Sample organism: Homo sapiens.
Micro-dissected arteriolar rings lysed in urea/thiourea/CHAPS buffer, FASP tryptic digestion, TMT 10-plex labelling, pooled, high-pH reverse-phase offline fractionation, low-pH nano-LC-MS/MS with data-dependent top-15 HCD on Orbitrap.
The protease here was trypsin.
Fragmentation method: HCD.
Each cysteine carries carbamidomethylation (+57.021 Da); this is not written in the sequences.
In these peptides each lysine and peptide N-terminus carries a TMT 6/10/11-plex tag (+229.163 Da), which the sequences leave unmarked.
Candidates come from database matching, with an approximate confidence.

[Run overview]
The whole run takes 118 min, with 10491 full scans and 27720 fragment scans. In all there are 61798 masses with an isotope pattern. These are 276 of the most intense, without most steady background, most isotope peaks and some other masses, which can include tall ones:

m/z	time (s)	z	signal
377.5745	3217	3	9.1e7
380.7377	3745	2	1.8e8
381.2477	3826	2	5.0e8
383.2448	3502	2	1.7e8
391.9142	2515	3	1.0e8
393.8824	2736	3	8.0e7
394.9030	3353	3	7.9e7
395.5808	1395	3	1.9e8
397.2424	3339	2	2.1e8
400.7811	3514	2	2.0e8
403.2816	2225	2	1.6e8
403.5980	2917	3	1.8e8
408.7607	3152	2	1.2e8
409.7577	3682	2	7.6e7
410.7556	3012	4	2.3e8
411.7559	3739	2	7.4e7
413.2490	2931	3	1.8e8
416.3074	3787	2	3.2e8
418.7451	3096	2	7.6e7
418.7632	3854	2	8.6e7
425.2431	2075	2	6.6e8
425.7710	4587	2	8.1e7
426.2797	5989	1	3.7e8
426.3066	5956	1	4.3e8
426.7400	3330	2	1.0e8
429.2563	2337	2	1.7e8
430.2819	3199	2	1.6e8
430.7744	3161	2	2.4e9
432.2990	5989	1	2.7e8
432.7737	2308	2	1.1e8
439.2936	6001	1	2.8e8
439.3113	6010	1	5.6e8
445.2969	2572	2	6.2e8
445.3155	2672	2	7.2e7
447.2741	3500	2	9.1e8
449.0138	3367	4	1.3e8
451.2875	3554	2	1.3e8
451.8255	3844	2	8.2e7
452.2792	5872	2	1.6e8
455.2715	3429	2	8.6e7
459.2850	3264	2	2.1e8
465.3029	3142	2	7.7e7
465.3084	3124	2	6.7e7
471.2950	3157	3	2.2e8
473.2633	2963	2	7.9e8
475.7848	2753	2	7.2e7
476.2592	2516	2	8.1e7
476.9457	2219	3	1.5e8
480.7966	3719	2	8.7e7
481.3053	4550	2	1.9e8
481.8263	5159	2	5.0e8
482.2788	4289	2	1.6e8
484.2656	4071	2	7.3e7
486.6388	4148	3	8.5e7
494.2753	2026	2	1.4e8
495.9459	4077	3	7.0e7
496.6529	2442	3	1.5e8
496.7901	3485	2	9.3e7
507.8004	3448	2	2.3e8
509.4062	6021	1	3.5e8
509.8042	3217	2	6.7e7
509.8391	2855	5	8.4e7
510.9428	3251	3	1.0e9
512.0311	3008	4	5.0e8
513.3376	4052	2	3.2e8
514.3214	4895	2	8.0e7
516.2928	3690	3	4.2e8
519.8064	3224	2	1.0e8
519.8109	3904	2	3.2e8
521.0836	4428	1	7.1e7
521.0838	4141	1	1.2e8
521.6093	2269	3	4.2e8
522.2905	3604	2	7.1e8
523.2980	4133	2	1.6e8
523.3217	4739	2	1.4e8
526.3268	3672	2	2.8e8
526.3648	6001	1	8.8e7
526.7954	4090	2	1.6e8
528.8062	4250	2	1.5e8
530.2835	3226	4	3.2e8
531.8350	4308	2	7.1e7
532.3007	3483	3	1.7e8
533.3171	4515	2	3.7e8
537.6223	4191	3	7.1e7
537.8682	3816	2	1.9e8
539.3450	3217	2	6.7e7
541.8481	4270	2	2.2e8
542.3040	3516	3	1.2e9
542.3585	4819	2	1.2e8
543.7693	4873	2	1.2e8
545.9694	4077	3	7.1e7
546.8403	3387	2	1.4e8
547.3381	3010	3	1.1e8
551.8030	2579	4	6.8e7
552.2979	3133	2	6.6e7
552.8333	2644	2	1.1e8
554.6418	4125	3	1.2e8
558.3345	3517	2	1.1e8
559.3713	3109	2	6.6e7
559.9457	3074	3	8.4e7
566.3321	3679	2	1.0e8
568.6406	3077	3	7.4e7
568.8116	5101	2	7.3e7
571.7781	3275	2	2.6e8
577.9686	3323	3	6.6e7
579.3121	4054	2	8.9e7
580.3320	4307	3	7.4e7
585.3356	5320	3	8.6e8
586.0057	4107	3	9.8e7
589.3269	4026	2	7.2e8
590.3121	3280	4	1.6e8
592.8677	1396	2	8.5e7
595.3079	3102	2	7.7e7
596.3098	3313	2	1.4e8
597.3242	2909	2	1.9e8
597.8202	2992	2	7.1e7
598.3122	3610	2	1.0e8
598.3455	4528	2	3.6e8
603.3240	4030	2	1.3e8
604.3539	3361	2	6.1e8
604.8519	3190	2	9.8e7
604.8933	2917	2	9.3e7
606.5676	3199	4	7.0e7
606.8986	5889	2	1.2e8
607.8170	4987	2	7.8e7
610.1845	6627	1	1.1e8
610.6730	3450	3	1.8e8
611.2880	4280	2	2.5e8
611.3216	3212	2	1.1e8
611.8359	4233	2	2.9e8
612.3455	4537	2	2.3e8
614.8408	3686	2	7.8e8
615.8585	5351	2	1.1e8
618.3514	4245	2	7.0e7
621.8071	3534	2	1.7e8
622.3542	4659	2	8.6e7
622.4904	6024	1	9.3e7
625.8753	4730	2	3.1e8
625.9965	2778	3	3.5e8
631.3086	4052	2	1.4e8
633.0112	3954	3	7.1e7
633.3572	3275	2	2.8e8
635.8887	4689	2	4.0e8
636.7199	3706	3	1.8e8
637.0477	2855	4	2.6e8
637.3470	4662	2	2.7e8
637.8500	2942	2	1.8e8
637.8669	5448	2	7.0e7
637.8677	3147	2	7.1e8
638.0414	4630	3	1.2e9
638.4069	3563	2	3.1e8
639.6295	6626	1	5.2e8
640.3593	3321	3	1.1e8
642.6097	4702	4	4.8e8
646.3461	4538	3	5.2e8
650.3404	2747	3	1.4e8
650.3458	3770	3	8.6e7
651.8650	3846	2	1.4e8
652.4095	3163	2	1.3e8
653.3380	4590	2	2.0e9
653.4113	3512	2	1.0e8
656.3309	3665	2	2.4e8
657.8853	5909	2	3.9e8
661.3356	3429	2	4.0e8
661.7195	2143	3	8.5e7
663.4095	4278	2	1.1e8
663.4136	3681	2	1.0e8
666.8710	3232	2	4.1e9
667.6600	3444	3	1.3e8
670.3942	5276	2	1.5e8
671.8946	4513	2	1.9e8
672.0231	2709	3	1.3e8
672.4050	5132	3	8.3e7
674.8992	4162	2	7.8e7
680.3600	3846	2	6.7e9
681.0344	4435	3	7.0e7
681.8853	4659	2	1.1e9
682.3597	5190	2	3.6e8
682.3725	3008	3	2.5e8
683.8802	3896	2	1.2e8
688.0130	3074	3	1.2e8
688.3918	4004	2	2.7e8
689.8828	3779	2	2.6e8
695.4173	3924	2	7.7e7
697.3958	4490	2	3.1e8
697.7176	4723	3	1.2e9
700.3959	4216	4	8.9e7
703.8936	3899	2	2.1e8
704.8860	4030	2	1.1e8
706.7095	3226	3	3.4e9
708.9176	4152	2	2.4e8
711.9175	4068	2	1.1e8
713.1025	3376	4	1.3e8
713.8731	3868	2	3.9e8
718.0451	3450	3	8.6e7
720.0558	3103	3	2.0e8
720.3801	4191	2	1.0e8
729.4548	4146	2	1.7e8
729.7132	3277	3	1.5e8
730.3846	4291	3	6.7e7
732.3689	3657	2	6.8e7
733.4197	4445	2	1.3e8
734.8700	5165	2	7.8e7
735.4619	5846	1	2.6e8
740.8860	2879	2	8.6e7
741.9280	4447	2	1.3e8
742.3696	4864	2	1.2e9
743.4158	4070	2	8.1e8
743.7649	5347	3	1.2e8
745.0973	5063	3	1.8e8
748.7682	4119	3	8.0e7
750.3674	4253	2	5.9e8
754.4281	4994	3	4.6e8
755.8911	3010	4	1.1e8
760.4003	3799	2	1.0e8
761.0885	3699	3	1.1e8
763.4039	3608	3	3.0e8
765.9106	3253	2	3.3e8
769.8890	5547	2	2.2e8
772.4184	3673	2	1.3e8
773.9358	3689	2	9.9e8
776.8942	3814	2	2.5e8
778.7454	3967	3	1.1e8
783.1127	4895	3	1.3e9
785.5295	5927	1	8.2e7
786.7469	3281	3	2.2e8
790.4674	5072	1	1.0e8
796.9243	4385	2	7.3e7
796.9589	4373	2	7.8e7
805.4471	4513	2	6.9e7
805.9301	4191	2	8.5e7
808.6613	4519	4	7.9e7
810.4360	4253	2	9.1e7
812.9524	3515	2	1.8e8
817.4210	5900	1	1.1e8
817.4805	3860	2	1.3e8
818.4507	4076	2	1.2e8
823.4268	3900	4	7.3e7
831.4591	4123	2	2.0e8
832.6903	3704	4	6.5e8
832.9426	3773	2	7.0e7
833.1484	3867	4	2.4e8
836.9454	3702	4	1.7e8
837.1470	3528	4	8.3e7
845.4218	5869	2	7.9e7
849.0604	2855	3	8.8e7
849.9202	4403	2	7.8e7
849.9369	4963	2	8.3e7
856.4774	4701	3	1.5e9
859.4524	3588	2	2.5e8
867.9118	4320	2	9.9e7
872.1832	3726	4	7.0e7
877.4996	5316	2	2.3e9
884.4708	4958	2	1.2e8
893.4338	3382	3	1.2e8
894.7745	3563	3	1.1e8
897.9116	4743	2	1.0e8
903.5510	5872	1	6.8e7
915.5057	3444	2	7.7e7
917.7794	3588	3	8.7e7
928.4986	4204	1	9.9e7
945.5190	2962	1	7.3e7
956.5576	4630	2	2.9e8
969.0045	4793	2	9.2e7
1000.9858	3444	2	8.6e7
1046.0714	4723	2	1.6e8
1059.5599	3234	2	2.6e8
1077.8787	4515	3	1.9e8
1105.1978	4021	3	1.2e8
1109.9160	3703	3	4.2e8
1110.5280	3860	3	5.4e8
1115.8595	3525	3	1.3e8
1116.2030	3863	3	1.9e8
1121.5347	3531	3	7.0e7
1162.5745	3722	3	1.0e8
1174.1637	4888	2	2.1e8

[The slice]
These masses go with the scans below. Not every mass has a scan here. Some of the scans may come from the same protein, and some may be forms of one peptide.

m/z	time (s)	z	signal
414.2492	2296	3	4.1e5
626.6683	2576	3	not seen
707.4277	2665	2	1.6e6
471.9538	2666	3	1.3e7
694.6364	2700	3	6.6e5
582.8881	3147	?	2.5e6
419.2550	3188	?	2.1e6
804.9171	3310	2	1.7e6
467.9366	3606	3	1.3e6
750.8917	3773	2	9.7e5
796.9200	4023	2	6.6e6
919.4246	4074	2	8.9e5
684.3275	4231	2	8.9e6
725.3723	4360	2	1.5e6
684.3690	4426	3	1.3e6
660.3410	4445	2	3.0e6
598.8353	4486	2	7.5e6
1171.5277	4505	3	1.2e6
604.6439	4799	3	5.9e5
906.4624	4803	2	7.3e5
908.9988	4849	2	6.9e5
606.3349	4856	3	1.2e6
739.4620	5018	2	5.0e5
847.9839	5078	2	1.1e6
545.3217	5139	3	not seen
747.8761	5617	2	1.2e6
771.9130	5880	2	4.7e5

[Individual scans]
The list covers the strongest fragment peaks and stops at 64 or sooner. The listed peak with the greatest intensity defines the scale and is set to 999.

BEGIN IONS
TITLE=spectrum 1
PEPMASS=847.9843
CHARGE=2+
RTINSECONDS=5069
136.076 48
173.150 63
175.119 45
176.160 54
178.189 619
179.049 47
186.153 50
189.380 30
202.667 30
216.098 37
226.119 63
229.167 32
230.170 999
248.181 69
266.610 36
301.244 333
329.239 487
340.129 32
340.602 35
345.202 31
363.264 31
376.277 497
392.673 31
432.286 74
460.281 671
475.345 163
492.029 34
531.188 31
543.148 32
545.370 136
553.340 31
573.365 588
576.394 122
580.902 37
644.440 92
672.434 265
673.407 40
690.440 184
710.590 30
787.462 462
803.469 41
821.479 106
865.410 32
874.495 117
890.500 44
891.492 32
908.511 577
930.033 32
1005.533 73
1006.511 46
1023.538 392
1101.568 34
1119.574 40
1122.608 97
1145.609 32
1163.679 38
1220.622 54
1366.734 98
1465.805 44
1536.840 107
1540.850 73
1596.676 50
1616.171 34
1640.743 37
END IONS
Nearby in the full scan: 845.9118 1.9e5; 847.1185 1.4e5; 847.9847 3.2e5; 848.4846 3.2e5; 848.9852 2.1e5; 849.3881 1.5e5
Peptide call: VMLVN[Deamidated]SMNTVK
Estimated probability: 0.99
From: Vinculin (VCL, P18206)
Annotated peaks: 230.170 (cleaved tag), 460.281 (b2+), 573.365 (b3+), 908.511 (y6+), 376.277 (y1+), 329.239 (b1+), 787.462 (b5+), 1023.538 (y7+), 301.244 (a1+), 672.434 (b4+), 690.440 (y4+), 475.345 (y2+), 545.370 (a3+), 576.394 (y3+), 874.495 (b6+), 821.479 (y5+), 1366.734 (y10+), 1122.608 (y8+), 644.440 (a4+), 432.286 (a2+), 1005.533 (b7+), 1220.622 (b9+), 1006.511 (y7-NH3+), 890.500 (y6-H2O+), 803.469 (y5-H2O+), 673.407 (y4-NH3+), 1119.574 (b8+), 216.098 (internal NT), 1101.568 (b8-H2O+), 891.492 (y6-NH3+)

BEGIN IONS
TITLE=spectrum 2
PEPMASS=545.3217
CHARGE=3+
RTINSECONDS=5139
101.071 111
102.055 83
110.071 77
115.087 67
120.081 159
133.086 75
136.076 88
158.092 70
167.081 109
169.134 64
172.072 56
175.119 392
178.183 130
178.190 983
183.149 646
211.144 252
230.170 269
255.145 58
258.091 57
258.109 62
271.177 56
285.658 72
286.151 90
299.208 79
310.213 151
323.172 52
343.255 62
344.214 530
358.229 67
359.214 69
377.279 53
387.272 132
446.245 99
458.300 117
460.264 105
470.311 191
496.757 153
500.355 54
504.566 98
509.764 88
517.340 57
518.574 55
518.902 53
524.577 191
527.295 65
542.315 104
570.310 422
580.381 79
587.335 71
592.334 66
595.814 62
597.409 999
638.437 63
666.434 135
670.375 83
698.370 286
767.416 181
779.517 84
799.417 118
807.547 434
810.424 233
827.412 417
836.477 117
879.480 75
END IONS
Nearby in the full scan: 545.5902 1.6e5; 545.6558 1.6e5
Peptide call: NPEQEPIPIVLR
Estimated probability: 0.99
From: Rho GTPase-activating protein 1 (ARHGAP1, Q07960)
Annotated peaks: 597.409 (y5+), 344.214 (b1+), 807.547 (y7+), 570.310 (b3+), 827.412 (b5+), 175.119 (y1+), 698.370 (b4+), 230.170 (cleaved tag), 310.213 (internal PIV), 387.272 (y3+), 799.417 (a5+), 101.071 (imm. Q), 542.315 (a3+), 670.375 (a4+), 102.055 (imm. E), 580.381 (y5-NH3+), 299.208 (y5++), 158.092 (y1-NH3+), 271.177 (y2-NH3+), 500.355 (y4+)

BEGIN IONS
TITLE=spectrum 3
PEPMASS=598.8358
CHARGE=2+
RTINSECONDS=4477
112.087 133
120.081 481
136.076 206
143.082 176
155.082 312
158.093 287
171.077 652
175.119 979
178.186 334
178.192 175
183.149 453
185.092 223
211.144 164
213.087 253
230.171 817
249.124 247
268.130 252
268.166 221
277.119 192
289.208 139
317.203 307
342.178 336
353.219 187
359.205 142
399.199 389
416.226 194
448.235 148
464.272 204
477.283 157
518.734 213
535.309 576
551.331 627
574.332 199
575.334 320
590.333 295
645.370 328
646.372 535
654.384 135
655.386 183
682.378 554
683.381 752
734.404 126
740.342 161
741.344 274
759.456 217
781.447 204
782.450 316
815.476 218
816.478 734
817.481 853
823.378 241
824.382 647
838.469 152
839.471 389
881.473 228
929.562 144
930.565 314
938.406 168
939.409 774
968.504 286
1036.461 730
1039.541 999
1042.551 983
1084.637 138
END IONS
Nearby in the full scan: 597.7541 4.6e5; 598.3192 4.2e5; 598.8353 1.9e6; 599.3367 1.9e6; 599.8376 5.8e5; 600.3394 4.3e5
Peptide call: SFAFVGPSR
Estimated probability: 0.99
From: NADH dehydrogenase [ubiquinone] 1 alpha subcomplex subunit 9, mitochondrial (NDUFA9, Q16795)
Annotated peaks: 175.119 (y1+), 230.171 (cleaved tag), 535.309 (b3+), 682.378 (b4+), 120.081 (imm. F), 399.199 (y4-NH3+), 342.178 (y3-NH3+), 317.203 (b1+), 158.093 (y1-NH3+), 464.272 (b2+), 781.447 (b5+), 416.226 (y4+), 838.469 (b6+), 359.205 (y3+), 289.208 (a1+), 654.384 (a4+), 112.087 (imm. R-NH3)

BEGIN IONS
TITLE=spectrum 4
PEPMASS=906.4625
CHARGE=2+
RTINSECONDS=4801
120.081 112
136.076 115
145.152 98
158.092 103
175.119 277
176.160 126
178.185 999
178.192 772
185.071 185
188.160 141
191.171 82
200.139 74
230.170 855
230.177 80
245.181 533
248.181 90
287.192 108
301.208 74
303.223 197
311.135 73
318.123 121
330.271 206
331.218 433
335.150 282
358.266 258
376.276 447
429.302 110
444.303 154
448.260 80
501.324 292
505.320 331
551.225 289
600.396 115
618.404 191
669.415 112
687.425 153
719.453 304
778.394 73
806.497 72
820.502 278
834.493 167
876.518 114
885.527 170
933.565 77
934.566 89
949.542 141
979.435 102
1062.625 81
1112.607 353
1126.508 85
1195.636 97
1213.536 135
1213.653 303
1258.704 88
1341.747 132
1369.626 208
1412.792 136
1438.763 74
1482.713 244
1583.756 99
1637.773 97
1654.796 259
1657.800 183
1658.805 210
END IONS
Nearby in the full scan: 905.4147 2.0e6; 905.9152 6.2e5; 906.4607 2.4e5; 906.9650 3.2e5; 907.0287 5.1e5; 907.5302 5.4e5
Peptide call: TLGVSFVQAESECR
Estimated probability: 0.99
From: Coiled-coil domain-containing protein 22 (CCDC22, O60826)
Annotated peaks: 230.170 (cleaved tag), 331.218 (b1+), 501.324 (b3+), 551.225 (y4+), 335.150 (y2+), 175.119 (y1+), 303.223 (a1+), 834.493 (b6+), 444.303 (b2+), 687.425 (b5+), 318.123 (y2-NH3+), 600.396 (b4+), 669.415 (b5-H2O+), 120.081 (imm. F), 158.092 (y1-NH3+), 934.566 (b7+ isotope), 933.565 (b7+), 806.497 (a6+)

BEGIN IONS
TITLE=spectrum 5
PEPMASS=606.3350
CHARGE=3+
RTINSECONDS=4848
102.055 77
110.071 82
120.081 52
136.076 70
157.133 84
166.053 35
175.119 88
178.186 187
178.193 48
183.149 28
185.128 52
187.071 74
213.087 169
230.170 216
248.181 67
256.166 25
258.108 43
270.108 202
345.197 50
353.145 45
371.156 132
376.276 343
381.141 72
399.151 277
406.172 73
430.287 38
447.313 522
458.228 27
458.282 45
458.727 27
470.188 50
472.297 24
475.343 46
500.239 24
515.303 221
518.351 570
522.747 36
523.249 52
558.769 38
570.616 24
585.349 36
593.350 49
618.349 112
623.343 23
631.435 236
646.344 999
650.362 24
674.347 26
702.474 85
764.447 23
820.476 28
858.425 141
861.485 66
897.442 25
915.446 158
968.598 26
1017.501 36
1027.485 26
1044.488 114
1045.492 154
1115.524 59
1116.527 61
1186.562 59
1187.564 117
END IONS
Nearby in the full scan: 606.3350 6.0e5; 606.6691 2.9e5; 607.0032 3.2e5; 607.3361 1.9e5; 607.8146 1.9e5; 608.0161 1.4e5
Peptide call: DLGMPDGEAALAAK
Estimated probability: 0.99
From: KN motif and ankyrin repeat domain-containing protein 2 (KANK2, Q63ZY3)
Annotated peaks: 646.344 (b4+), 518.351 (y3+), 447.313 (y2+), 376.276 (y1+), 399.151 (internal PDGE), 631.435 (y4+), 515.303 (b3+), 230.170 (cleaved tag), 270.108 (internal PDG), 213.087 (internal PD), 915.446 (b7+), 858.425 (b6+), 1044.488 (b8+), 618.349 (a4+), 702.474 (y5+), 157.133 (internal AL-CO), 102.055 (imm. E), 187.071 (internal GE), 1116.527 (b9+ isotope), 1115.524 (b9+), 1186.562 (b10+), 185.128 (internal AL), 345.197 (b1+), 470.188 (internal PDGEA), 458.282 (b2+), 258.108 (internal GEA), 430.287 (a2+), 897.442 (b7-H2O+), 256.166 (internal AAL)

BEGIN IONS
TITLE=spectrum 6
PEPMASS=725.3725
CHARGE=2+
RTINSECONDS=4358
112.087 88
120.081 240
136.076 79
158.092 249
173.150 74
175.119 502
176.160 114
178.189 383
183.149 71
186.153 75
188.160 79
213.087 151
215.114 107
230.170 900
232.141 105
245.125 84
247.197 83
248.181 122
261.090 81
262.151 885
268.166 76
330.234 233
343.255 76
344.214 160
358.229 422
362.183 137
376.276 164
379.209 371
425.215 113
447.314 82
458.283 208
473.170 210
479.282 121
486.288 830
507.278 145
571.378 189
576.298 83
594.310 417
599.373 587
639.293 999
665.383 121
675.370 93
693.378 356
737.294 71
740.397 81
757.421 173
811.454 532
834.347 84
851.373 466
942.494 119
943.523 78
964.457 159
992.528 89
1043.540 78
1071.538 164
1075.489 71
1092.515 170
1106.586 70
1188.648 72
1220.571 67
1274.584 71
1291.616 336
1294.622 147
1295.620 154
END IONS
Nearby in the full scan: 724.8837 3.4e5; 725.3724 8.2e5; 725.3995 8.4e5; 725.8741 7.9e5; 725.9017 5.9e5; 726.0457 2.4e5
Peptide call: QQLPDMEFGR
Estimated probability: 0.99
From: Peptidylprolyl isomerase domain and WD repeat-containing protein 1 (PPWD1, Q96BP3)
Annotated peaks: 639.293 (y5+), 230.170 (cleaved tag), 486.288 (b2+), 599.373 (b3+), 811.454 (b5+), 175.119 (y1+), 851.373 (y7+), 358.229 (b1+), 379.209 (y3+), 158.092 (y1-NH3+), 120.081 (imm. F), 330.234 (a1+), 473.170 (internal PDME), 571.378 (a3+), 1092.515 (y9+), 1071.538 (b7+), 964.457 (y8+), 213.087 (internal PD), 362.183 (y3-NH3+), 942.494 (b6+), 215.114 (y2-NH3+), 232.141 (y2+), 112.087 (imm. R-NH3), 834.347 (y7-NH3+), 261.090 (internal ME), 1043.540 (a7+), 737.294 (y6-NH3+), 1075.489 (y9-NH3+)

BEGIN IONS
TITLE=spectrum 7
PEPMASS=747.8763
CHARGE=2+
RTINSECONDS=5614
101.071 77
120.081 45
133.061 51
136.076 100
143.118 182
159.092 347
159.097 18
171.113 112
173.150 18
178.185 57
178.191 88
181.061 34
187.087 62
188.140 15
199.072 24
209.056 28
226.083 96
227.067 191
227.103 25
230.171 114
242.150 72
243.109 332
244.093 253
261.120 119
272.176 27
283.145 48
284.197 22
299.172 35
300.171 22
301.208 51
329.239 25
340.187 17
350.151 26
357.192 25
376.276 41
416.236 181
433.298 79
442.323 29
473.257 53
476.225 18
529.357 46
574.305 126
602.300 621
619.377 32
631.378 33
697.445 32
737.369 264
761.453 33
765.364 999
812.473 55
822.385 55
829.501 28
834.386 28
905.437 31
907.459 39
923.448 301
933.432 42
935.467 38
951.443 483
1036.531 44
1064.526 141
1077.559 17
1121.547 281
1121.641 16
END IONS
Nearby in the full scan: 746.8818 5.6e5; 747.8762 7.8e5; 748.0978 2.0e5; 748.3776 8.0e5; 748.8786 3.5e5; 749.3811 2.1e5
Peptide call: ADGEYWLGLQN
Estimated probability: 0.99
From: Microfibril-associated glycoprotein 4 (MFAP4, P55083)
Annotated peaks: 765.364 (b5+), 602.300 (b4+), 951.443 (b6+), 159.092 (imm. W), 243.109 (y2-H2O+), 923.448 (a6+), 1121.547 (b8+), 737.369 (a5+), 244.093 (y2-NH3+), 143.118 (internal LG-CO), 416.236 (b2+), 1064.526 (b7+), 574.305 (a4+), 261.120 (y2+), 230.171 (cleaved tag), 171.113 (internal LG), 136.076 (imm. Y), 101.071 (imm. Q), 242.150 (internal LQ), 473.257 (b3+), 301.208 (b1+), 133.061 (y1+), 1036.531 (a7+), 933.432 (b6-H2O+), 299.172 (internal GLQ), 272.176 (internal WL-CO), 350.151 (internal YW), 357.192 (internal WLG), 284.197 (internal LGL), 300.171 (internal WL)

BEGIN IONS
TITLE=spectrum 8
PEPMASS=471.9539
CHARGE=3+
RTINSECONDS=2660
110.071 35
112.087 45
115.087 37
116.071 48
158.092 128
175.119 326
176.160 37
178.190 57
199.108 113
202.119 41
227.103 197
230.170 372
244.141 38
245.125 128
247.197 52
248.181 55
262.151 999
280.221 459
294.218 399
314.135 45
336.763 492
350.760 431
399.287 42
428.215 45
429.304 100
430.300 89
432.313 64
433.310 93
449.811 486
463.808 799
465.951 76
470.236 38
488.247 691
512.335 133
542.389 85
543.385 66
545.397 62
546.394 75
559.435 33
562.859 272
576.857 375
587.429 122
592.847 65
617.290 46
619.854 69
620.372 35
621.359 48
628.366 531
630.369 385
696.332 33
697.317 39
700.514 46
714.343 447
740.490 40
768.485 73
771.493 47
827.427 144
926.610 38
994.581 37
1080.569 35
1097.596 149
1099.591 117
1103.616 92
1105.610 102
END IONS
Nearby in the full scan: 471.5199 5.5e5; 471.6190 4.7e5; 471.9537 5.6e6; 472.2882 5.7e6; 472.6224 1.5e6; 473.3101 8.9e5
Peptide call: KLPEPESR
Estimated probability: 0.99
From: Cell surface glycoprotein MUC18 (MCAM, P43121)
Annotated peaks: 262.151 (y2+), 463.808 (b4++), 488.247 (y4+), 714.343 (y6+), 350.760 (b2++), 294.218 (b1++), 576.857 (b6++), 230.170 (cleaved tag), 175.119 (y1+), 227.103 (internal PE), 827.427 (y7+), 512.335 (b5++), 245.125 (y2-NH3+), 158.092 (y1-NH3+), 587.429 (b1+), 199.108 (internal PE-CO), 465.951 (precursor-H2O+++), 700.514 (b2+), 617.290 (y5+), 314.135 (internal PES), 112.087 (imm. R-NH3), 399.287 (b3++), 697.317 (y6-NH3+), 926.610 (b4+), 244.141 (y2-H2O+), 470.236 (y4-H2O+), 620.372 (b7++), 696.332 (y6-H2O+), 559.435 (a1+)

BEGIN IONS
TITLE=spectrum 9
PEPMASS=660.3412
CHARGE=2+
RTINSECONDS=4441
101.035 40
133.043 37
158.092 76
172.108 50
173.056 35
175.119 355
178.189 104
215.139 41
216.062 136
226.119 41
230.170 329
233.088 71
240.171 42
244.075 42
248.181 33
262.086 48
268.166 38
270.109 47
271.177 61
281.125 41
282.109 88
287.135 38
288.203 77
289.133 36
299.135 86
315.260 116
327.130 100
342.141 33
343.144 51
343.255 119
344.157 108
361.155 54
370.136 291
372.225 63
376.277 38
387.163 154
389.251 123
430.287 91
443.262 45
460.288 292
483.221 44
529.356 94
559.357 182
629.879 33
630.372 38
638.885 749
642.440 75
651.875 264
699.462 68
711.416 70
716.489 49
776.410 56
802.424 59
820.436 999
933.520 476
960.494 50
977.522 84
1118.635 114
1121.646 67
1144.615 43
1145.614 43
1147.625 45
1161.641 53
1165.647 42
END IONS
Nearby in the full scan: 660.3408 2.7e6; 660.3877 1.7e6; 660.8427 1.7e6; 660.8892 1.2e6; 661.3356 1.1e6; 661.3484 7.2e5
Peptide call: not identified

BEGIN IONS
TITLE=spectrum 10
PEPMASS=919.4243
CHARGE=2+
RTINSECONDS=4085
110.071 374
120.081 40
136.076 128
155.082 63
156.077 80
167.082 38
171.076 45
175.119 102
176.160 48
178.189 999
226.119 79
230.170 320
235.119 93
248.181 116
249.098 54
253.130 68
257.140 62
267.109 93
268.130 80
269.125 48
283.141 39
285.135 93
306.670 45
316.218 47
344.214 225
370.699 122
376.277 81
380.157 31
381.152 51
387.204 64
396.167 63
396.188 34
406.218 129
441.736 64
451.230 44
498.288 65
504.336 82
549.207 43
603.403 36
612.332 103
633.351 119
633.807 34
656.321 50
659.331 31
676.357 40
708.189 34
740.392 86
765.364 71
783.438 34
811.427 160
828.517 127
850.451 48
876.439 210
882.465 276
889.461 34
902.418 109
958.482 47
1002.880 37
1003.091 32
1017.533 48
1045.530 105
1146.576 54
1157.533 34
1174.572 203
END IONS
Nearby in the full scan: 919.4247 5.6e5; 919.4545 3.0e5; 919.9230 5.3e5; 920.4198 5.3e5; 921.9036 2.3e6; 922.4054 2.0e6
Peptide call: NPGNQAAYEHFETM
Estimated probability: 0.99
From: Vinculin (VCL, P18206)
Annotated peaks: 110.071 (imm. H), 230.170 (cleaved tag), 882.465 (b7+), 344.214 (b1+), 1174.572 (b9+), 811.427 (b6+), 136.076 (imm. Y), 1045.530 (b8+), 612.332 (b4+), 740.392 (b5+), 498.288 (b3+), 1146.576 (a9+), 656.321 (b10++), 269.125 (internal PGN), 1017.533 (a8+), 316.218 (a1+), 120.081 (imm. F), 783.438 (a6+)

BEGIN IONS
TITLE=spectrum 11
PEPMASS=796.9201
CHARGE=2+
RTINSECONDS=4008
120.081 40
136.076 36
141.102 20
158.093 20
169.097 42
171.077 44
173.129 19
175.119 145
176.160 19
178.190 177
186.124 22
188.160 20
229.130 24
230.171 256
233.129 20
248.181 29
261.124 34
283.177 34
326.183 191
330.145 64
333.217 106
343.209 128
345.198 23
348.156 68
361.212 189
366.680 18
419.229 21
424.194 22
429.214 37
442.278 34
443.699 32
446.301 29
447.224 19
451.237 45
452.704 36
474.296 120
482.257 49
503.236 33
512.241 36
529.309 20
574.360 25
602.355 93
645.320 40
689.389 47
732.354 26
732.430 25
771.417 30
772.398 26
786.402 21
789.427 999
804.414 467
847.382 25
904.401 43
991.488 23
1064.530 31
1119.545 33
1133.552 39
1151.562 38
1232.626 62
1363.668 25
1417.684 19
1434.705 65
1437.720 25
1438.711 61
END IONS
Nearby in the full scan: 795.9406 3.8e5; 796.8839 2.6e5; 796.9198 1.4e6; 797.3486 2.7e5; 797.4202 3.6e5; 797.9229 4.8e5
Peptide call: MLQSDPYSVPAR
Estimated probability: 0.99
From: Vinculin (VCL, P18206)
Annotated peaks: 789.427 (y7+), 804.414 (b5+), 230.171 (cleaved tag), 326.183 (y3-NH3+), 361.212 (b1+), 175.119 (y1+), 343.209 (y3+), 474.296 (b2+), 333.217 (a1+), 602.355 (b3+), 348.156 (internal PYS), 330.145 (internal PYS-H2O), 1232.626 (y11+), 689.389 (b4+), 169.097 (internal PA), 1133.552 (b8-H2O+), 1151.562 (b8+), 136.076 (imm. Y), 261.124 (internal PY), 442.278 (y4+), 1119.545 (y10+), 1064.530 (b7+), 771.417 (y7-H2O+), 446.301 (a2+), 772.398 (y7-NH3+), 574.360 (a3+), 229.130 (y2-NH3+), 991.488 (y9+), 786.402 (b5-H2O+), 233.129 (internal PY-CO), 141.102 (internal PA-CO), 529.309 (y5+), 158.093 (y1-NH3+), 447.224 (internal PYSV)

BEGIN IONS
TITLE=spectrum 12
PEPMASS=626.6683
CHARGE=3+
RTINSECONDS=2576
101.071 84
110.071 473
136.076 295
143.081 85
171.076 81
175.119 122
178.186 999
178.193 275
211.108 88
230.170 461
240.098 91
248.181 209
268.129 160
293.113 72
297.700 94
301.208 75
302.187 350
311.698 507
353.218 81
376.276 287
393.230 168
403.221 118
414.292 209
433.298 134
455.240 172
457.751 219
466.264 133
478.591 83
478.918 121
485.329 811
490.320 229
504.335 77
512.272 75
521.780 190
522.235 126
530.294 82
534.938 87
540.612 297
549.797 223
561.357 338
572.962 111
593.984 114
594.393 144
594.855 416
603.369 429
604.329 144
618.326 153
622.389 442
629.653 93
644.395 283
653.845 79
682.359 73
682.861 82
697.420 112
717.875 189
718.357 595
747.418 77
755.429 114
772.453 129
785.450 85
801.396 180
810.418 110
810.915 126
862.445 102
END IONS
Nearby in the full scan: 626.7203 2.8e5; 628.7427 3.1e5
Peptide call: AIAHYEQQM[Oxidation]GQK
Estimated probability: 0.99
From: Guanylate-binding protein 1 (GBP1, P32455) (or a close relative)
Annotated peaks: 485.329 (b3+), 311.698 (b4++), 110.071 (imm. H), 230.170 (cleaved tag), 622.389 (b4+), 561.357 (y3+), 136.076 (imm. Y), 376.276 (y1+), 644.395 (y4-CH4SO+), 457.751 (b6++), 414.292 (b2+), 521.780 (b7++), 393.230 (b5++), 594.393 (a4+), 772.453 (y5-CH4SO+), 785.450 (b5+), 101.071 (imm. Q), 504.335 (y2+), 301.208 (b1+)

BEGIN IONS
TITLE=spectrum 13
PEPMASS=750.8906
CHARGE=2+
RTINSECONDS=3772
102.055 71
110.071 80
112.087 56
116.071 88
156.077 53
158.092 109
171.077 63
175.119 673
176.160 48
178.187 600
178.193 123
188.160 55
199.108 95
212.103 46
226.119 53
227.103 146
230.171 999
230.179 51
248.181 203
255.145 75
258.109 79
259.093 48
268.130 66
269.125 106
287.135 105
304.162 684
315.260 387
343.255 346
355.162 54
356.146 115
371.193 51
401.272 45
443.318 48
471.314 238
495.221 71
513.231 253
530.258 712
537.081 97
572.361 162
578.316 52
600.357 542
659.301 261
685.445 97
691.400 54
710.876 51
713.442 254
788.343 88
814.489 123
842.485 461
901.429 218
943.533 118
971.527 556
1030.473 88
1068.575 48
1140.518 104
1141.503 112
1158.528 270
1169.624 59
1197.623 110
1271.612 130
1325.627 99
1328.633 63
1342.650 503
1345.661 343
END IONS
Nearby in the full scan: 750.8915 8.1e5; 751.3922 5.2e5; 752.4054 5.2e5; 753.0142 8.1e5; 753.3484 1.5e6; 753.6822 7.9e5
Peptide call: IQELEEPEER
Estimated probability: 0.99
From: Cocaine esterase (CES2, O00748)
Annotated peaks: 230.171 (cleaved tag), 530.258 (y4+), 304.162 (y2+), 175.119 (y1+), 971.527 (b6+), 600.357 (b3+), 842.485 (b5+), 315.260 (a1+), 343.255 (b1+), 1158.528 (y9+), 659.301 (y5+), 713.442 (b4+), 513.231 (y4-NH3+), 471.314 (b2+), 901.429 (y7+), 572.361 (a3+), 227.103 (internal EP), 814.489 (a5+), 943.533 (a6+), 356.146 (internal EEP), 1141.503 (y9-NH3+), 1197.623 (b8+), 158.092 (y1-NH3+), 287.135 (y2-NH3+), 1140.518 (y9-H2O+), 685.445 (a4+), 199.108 (internal EP-CO), 1030.473 (y8+), 788.343 (y6+), 258.109 (internal QE), 102.055 (imm. E), 1169.624 (a8+), 112.087 (imm. R-NH3), 371.193 (internal QEL), 443.318 (a2+), 1068.575 (b7+), 259.093 (internal EE)

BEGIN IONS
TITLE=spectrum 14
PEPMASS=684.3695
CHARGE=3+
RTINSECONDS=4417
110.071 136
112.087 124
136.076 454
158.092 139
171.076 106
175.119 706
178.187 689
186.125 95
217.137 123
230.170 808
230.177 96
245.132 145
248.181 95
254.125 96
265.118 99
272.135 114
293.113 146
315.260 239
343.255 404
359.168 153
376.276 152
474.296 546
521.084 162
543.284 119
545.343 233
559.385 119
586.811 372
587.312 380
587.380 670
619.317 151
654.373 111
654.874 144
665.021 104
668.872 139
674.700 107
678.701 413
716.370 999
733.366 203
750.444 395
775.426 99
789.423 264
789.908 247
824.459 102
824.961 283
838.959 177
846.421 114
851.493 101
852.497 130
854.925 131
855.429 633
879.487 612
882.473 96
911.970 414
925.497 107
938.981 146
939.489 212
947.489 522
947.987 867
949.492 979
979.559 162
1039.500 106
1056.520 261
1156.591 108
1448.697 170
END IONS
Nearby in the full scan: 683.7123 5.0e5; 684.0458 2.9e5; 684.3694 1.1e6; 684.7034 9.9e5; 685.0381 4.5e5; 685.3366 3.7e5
Peptide call: LMIYEVSNRPSGVSNR
Estimated probability: 0.99
From: Immunoglobulin lambda variable 2-14 (IGLV2-14, P01704)
Annotated peaks: 716.370 (y7+), 230.170 (cleaved tag), 175.119 (y1+), 587.380 (b3+), 879.487 (b5+), 474.296 (b2+), 136.076 (imm. Y), 678.701 (precursor-NH3+++), 343.255 (b1+), 750.444 (b4+), 587.312 (y11++ isotope), 586.811 (y11++), 1056.520 (y10-NH3+), 315.260 (a1+), 359.168 (y3-NH3+), 619.317 (y6+), 293.113 (internal YE), 245.132 (internal MI), 158.092 (y1-NH3+), 854.925 (y15++), 112.087 (imm. R-NH3), 217.137 (internal MI-CO), 559.385 (a3+), 846.421 (y15-NH3++), 272.135 (y2-NH3+), 851.493 (a5+), 265.118 (internal YE-CO)

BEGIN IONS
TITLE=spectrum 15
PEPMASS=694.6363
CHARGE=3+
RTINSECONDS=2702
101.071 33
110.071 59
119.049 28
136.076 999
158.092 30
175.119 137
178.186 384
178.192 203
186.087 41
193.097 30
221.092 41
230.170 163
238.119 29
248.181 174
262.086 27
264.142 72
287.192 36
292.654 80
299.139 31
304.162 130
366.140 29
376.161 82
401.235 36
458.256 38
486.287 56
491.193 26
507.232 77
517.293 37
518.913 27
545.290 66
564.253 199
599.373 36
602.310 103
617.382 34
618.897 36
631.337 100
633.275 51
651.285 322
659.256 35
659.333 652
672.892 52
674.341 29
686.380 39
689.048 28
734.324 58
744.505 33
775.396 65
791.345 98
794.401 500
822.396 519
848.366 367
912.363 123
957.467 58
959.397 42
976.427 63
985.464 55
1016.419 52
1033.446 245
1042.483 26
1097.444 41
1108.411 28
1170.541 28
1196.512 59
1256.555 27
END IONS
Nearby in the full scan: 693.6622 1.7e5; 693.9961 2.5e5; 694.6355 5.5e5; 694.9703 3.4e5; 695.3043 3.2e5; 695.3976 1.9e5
Peptide call: GGGGSGGYYGQGGM[Oxidation]SGGGW[Dioxidation]R
Estimated probability: 0.90
From: Heterogeneous nuclear ribonucleoprotein H3 (HNRNPH3, P31942)
Annotated peaks: 136.076 (imm. Y), 659.333 (b7+), 822.396 (b8+), 794.401 (a8+), 848.366 (y9-CH4SO+), 651.285 (y6+), 1033.446 (y11-CH4SO+), 564.253 (y5+), 230.170 (cleaved tag), 175.119 (y1+), 912.363 (y9+), 602.310 (b6+), 631.337 (a7+), 791.345 (y8-CH4SO+), 376.161 (y2-NH3+), 507.232 (y4+), 545.290 (b5+), 976.427 (y10-CH4SO+), 1196.512 (y12-CH4SO+), 734.324 (y7-CH4SO+), 957.467 (a9+), 985.464 (b9+), 633.275 (y6-H2O+), 186.087 (internal GQ), 1097.444 (y11+), 221.092 (internal GY), 458.256 (b4+), 517.293 (a5+), 401.235 (b3+), 287.192 (b1+), 101.071 (imm. Q), 158.092 (y1-NH3+), 193.097 (internal GY-CO), 1170.541 (b11+), 262.086 (internal GGM[Oxidation]), 1042.483 (b10+)

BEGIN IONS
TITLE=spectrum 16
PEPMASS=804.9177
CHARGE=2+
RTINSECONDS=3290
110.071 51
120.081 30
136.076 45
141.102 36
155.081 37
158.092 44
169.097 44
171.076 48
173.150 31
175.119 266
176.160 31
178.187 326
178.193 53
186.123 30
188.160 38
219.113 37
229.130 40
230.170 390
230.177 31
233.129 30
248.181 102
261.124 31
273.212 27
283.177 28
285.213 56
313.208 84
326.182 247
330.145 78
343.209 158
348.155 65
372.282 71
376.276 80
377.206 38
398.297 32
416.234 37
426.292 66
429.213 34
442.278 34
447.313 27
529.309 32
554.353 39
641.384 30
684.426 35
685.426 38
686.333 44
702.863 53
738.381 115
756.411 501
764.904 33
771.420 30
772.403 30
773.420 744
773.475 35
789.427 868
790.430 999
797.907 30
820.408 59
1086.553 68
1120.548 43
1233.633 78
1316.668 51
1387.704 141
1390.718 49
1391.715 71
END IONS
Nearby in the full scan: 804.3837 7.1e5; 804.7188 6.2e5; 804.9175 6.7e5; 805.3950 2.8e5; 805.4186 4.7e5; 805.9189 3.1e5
Compared with scan 11, this peptide measures about 16.00 Da heavier. The peaks in common include that scan's y1+, y3+, y4+, y5+ and y7+. Shifted by that mass: scan 11's b1+ to 377.206, b5+ to 820.408.
Peptide call: M[Oxidation]LQSDPYSVPAR
Estimated probability: 0.99
From: Vinculin (VCL, P18206)
Annotated peaks: 789.427 (y7+), 756.411 (b5-CH4SO+), 230.170 (cleaved tag), 175.119 (y1+), 326.182 (y3-NH3+), 343.209 (y3+), 330.145 (internal PYS-H2O), 426.292 (b2-CH4SO+), 348.155 (internal PYS), 820.408 (b5+), 136.076 (imm. Y), 158.092 (y1-NH3+), 229.130 (y2-NH3+), 554.353 (b3-CH4SO+), 377.206 (b1+), 442.278 (y4+), 529.309 (y5+), 771.420 (y7-H2O+), 772.403 (y7-NH3+), 641.384 (b4-CH4SO+)

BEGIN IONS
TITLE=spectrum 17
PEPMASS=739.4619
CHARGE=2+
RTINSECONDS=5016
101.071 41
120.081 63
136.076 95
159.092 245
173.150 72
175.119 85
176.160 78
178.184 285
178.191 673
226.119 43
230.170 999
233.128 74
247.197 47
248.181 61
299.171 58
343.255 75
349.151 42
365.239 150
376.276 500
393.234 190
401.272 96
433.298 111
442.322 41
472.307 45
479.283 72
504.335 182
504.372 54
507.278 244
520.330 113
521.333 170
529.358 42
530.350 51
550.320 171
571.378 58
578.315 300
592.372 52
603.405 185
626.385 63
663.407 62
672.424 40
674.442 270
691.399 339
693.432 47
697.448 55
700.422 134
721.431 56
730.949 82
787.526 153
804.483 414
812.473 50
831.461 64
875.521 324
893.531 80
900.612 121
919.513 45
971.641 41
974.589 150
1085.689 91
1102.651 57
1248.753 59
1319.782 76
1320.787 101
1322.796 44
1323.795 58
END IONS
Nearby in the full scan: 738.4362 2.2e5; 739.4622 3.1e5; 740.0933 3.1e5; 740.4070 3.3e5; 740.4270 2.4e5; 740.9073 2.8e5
Peptide call: YNALLAVQK
Estimated probability: 0.99
From: V-type proton ATPase subunit H (ATP6V1H, Q9UI12)
Annotated peaks: 230.170 (cleaved tag), 376.276 (y1+), 804.483 (b5+), 691.399 (b4+), 875.521 (b6+), 578.315 (b3+), 674.442 (y4+), 507.278 (b2+), 393.234 (b1+), 603.405 (y3+), 504.335 (y2+), 550.320 (a3+), 787.526 (y5+), 365.239 (a1+), 974.589 (b7+), 900.612 (y6+), 136.076 (imm. Y), 1085.689 (y8+), 730.949 (precursor-NH3++), 479.283 (a2+), 663.407 (a4+), 299.171 (internal NAL), 1102.651 (b8+), 971.641 (y7+), 101.071 (imm. Q)

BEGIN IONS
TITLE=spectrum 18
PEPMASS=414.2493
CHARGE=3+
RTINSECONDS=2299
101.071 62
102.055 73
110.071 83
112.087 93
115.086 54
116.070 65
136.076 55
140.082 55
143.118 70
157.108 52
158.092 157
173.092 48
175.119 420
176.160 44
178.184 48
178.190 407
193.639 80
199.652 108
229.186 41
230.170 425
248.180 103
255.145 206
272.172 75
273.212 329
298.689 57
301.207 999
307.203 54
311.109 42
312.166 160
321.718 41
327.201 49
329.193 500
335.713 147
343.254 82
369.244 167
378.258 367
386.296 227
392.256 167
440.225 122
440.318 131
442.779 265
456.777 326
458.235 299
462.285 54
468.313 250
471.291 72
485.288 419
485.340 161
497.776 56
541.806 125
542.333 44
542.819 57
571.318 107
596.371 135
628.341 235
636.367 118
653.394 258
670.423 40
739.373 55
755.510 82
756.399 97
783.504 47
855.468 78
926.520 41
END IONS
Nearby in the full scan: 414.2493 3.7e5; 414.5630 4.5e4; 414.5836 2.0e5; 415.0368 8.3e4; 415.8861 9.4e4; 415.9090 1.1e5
Peptide call: RVQGLEGPR
Estimated probability: 0.99
From: Nestin (NES, P48681)
Annotated peaks: 329.193 (y3+), 230.170 (cleaved tag), 175.119 (y1+), 485.288 (b7++), 456.777 (b6++), 458.235 (y4+), 653.394 (b4-NH3+), 468.313 (b2-NH3+), 628.341 (y6+), 255.145 (y2-NH3+), 392.256 (b5++), 485.340 (b2+), 312.166 (y3-NH3+), 158.092 (y1-NH3+), 335.713 (b4++), 596.371 (b3-NH3+), 440.225 (y4-H2O+), 571.318 (y5+), 756.399 (y7+), 112.087 (imm. R-NH3), 755.510 (a5+), 193.639 (b1++), 855.468 (y8+), 272.172 (y2+), 102.055 (imm. E), 101.071 (imm. Q), 298.689 (b3-NH3++), 739.373 (y7-NH3+), 307.203 (b3++), 157.108 (y1-H2O+), 327.201 (b4-NH3++), 783.504 (b5+), 670.423 (b4+)

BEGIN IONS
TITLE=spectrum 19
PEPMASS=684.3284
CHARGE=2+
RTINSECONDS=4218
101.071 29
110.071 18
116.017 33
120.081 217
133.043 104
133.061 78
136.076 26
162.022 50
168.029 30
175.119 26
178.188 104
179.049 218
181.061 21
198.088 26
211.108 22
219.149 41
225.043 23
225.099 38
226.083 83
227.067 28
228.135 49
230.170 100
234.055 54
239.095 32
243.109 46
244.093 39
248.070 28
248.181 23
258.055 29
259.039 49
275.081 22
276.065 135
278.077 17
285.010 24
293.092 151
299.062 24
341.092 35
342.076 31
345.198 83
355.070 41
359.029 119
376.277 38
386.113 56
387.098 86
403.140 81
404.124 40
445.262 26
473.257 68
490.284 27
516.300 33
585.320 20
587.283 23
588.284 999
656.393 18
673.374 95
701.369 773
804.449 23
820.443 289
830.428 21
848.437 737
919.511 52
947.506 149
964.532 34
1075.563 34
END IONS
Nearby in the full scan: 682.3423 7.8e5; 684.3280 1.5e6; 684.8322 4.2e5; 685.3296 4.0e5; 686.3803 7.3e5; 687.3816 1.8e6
Peptide call: DQDLFVQNC
Estimated probability: 0.99
From: Microfibril-associated glycoprotein 4 (MFAP4, P55083)
Annotated peaks: 588.284 (b3+), 701.369 (b4+), 848.437 (b5+), 820.443 (a5+), 179.049 (y1+), 120.081 (imm. F), 293.092 (y2+), 947.506 (b6+), 276.065 (y2-NH3+), 133.043 (imm. C(cam)), 230.170 (cleaved tag), 673.374 (a4+), 345.198 (b1+), 403.140 (y3-H2O+), 473.257 (b2+), 919.511 (a6+), 228.135 (internal VQ), 243.109 (internal QN), 404.124 (y3-NH3+), 244.093 (internal QD), 1075.563 (b7+), 101.071 (imm. Q), 445.262 (a2+), 275.081 (y2-H2O+), 830.428 (b5-H2O+)

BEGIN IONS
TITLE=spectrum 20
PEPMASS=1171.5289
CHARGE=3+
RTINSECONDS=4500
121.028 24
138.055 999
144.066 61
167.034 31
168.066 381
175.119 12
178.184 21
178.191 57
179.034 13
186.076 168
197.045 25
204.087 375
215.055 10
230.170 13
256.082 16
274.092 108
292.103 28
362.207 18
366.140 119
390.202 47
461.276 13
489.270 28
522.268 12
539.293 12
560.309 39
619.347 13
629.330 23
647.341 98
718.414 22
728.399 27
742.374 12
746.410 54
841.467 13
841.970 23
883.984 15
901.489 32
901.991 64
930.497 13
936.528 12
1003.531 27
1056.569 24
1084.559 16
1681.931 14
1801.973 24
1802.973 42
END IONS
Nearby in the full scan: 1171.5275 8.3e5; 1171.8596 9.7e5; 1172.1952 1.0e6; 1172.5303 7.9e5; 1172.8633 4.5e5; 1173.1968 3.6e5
Peptide call: no confident match

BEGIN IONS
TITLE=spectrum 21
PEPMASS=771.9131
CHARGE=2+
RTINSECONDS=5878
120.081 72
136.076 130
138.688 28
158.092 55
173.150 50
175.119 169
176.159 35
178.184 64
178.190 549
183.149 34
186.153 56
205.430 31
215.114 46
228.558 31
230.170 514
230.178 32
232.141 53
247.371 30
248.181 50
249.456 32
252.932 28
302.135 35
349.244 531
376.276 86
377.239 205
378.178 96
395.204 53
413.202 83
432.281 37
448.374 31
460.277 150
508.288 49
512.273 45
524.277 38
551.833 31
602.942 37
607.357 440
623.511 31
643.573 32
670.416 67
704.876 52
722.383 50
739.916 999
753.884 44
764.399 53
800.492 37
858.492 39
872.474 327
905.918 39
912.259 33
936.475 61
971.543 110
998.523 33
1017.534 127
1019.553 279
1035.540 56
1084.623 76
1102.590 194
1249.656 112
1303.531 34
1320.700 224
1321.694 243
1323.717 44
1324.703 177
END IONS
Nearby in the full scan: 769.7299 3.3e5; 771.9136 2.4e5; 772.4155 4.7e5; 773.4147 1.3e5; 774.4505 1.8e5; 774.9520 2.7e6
Peptide call: FM[Oxidation]PLSDVLYGR
Estimated probability: 0.99
From: ADP-ribosyl cyclase/cyclic ADP-ribose hydrolase 2 (BST1, Q10588)
Annotated peaks: 739.916 (precursor-CH4SO++), 349.244 (a1+), 230.170 (cleaved tag), 607.357 (y5+), 872.474 (b6-CH4SO+), 1019.553 (y9+), 377.239 (b1+), 1102.590 (y10-CH4SO+), 175.119 (y1+), 460.277 (b2-CH4SO+), 136.076 (imm. Y), 1017.534 (b7-H2O+), 971.543 (b7-CH4SO+), 378.178 (y3-NH3+), 413.202 (internal PLSD), 1084.623 (b8-CH4SO+), 120.081 (imm. F), 670.416 (b4-CH4SO+), 936.475 (b6+), 1035.540 (b7+), 158.092 (y1-NH3+), 395.204 (y3+), 232.141 (y2+), 722.383 (y6+), 508.288 (y4+), 215.114 (y2-NH3+), 512.273 (internal PLSDV), 524.277 (b2+), 302.135 (internal SDV)

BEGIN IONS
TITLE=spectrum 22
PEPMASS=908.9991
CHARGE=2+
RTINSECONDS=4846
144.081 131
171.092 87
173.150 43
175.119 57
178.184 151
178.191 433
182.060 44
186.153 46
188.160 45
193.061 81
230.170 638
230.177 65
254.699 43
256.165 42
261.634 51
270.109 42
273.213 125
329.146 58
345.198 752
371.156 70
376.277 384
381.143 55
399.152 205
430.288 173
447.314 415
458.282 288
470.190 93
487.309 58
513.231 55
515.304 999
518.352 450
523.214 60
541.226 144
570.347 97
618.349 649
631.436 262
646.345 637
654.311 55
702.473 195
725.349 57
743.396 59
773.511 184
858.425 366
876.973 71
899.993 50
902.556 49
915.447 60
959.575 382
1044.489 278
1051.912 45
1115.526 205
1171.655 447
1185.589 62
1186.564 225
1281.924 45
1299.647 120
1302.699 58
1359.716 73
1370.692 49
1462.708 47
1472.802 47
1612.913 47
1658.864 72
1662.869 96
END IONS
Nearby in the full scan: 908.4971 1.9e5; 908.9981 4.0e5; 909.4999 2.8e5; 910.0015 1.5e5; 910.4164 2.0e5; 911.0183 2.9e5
Same neutral mass as scan 5, in a different charge state and at about the same time. The peaks in common include scan 5's b8+, b9+, b10+, y1+, y2+, y3+, y4+ and y5+.
Peptide call: DLGMPDGEAALAAK
Estimated probability: 0.99
From: KN motif and ankyrin repeat domain-containing protein 2 (KANK2, Q63ZY3)
Annotated peaks: 515.304 (b3+), 345.198 (b1+), 618.349 (a4+), 230.170 (cleaved tag), 646.345 (b4+), 518.352 (y3+), 1171.655 (y10+), 447.314 (y2+), 376.277 (y1+), 959.575 (y8+), 858.425 (b6+), 458.282 (b2+), 1044.489 (b8+), 631.436 (y4+), 1186.564 (b10+), 1115.526 (b9+), 399.152 (internal PDGE), 702.473 (y5+), 773.511 (y6+), 430.288 (a2+), 541.226 (internal PDGEAA), 1299.647 (b11+), 470.190 (internal PDGEA), 1359.716 (y12+), 915.447 (b7+), 743.396 (b5+), 487.309 (a3+), 1302.699 (y11+), 329.146 (internal GEAA), 899.993 (precursor-H2O++), 902.556 (y7+), 1370.692 (b12+), 1472.802 (y13+), 256.165 (internal AAL), 270.109 (internal PDG)

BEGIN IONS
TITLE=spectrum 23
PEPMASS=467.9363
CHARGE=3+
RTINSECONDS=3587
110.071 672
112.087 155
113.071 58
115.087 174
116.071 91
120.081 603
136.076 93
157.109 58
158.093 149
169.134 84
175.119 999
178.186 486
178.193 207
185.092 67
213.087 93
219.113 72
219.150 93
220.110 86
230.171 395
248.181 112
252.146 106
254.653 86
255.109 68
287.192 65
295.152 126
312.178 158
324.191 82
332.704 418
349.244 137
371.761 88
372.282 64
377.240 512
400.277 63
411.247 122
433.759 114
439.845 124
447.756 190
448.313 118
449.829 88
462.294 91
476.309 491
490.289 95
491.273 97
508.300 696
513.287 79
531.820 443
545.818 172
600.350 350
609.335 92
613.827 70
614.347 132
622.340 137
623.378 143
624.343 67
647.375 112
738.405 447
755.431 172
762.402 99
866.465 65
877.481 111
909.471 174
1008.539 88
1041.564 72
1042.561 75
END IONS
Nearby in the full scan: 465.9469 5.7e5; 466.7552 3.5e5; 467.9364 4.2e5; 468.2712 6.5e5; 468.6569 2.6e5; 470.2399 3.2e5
Peptide call: FVFDRPVHR
Estimated probability: 0.99
From: Guanylate-binding protein 1 (GBP1, P32455)
Annotated peaks: 175.119 (y1+), 508.300 (y4+), 110.071 (imm. H), 120.081 (imm. F), 377.240 (b1+), 476.309 (b2+), 738.405 (b4+), 332.704 (y5++), 230.171 (cleaved tag), 447.756 (b5++), 909.471 (y7-NH3+), 545.818 (b7++), 312.178 (y2+), 112.087 (imm. R-NH3), 158.093 (y1-NH3+), 623.378 (b3+), 349.244 (a1+), 614.347 (b8++), 295.152 (y2-NH3+), 411.247 (y3+), 448.313 (a2+), 647.375 (y5-NH3+), 877.481 (b5-NH3+), 762.402 (y6-NH3+), 491.273 (y4-NH3+), 490.289 (y4-H2O+), 1008.539 (y8-NH3+), 254.653 (y4++), 324.191 (y5-NH3++), 513.287 (y8++), 157.109 (y1-H2O+)

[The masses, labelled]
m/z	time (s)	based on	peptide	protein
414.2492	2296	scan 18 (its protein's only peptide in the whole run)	RVQGLEGPR	NES (rests on one peptide)
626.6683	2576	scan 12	AIAHYEQQM[Oxidation]GQK	GBP1 (or a close relative)
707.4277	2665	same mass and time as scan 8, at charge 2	KLPEPESR	MCAM
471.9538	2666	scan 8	KLPEPESR	MCAM
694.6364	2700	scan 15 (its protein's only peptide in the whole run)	GGGGSGGYYGQGGM[Oxidation]SGGGW[Dioxidation]R	HNRNPH3 (rests on one peptide)
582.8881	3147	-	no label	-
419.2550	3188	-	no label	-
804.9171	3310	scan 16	M[Oxidation]LQSDPYSVPAR	VCL
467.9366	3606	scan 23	FVFDRPVHR	GBP1
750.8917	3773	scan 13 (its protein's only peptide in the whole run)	IQELEEPEER	CES2 (rests on one peptide)
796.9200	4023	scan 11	MLQSDPYSVPAR	VCL
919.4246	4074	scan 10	NPGNQAAYEHFETM	VCL
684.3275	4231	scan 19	DQDLFVQNC	MFAP4
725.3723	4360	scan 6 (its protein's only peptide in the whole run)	QQLPDMEFGR	PPWD1 (rests on one peptide)
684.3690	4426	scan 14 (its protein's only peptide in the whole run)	LMIYEVSNRPSGVSNR	IGLV2-14 (rests on one peptide)
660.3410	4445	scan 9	no label	-
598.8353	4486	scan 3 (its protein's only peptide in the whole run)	SFAFVGPSR	NDUFA9 (rests on one peptide)
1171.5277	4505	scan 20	no label	-
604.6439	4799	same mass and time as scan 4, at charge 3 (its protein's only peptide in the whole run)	TLGVSFVQAESECR	CCDC22 (rests on one peptide)
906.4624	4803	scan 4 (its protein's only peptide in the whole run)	TLGVSFVQAESECR	CCDC22 (rests on one peptide)
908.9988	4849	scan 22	DLGMPDGEAALAAK	KANK2
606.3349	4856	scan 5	DLGMPDGEAALAAK	KANK2
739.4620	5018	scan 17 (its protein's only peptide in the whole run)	YNALLAVQK	ATP6V1H (rests on one peptide)
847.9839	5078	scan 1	VMLVN[Deamidated]SMNTVK	VCL
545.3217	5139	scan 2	NPEQEPIPIVLR	ARHGAP1
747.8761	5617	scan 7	ADGEYWLGLQN	MFAP4
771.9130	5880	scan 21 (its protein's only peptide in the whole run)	FM[Oxidation]PLSDVLYGR	BST1 (rests on one peptide)

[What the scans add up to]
- Scans 1, 10, 11 and 16: 3 peptides of Vinculin (VCL, P18206). These scans cover residues 94-105, 189-199 and 685-698 of its 1134 residues.
- Scans 7 and 19: 2 peptides of Microfibril-associated glycoprotein 4 (MFAP4, P55083). These scans cover residues 106-116 and 191-199 of its 255 residues.
- Scans 12 and 23: 2 peptides of Guanylate-binding protein 1 (GBP1, P32455). These scans cover residues 236-244 and 331-342 of its 592 residues. 1 of the peptides could also come from a close relative.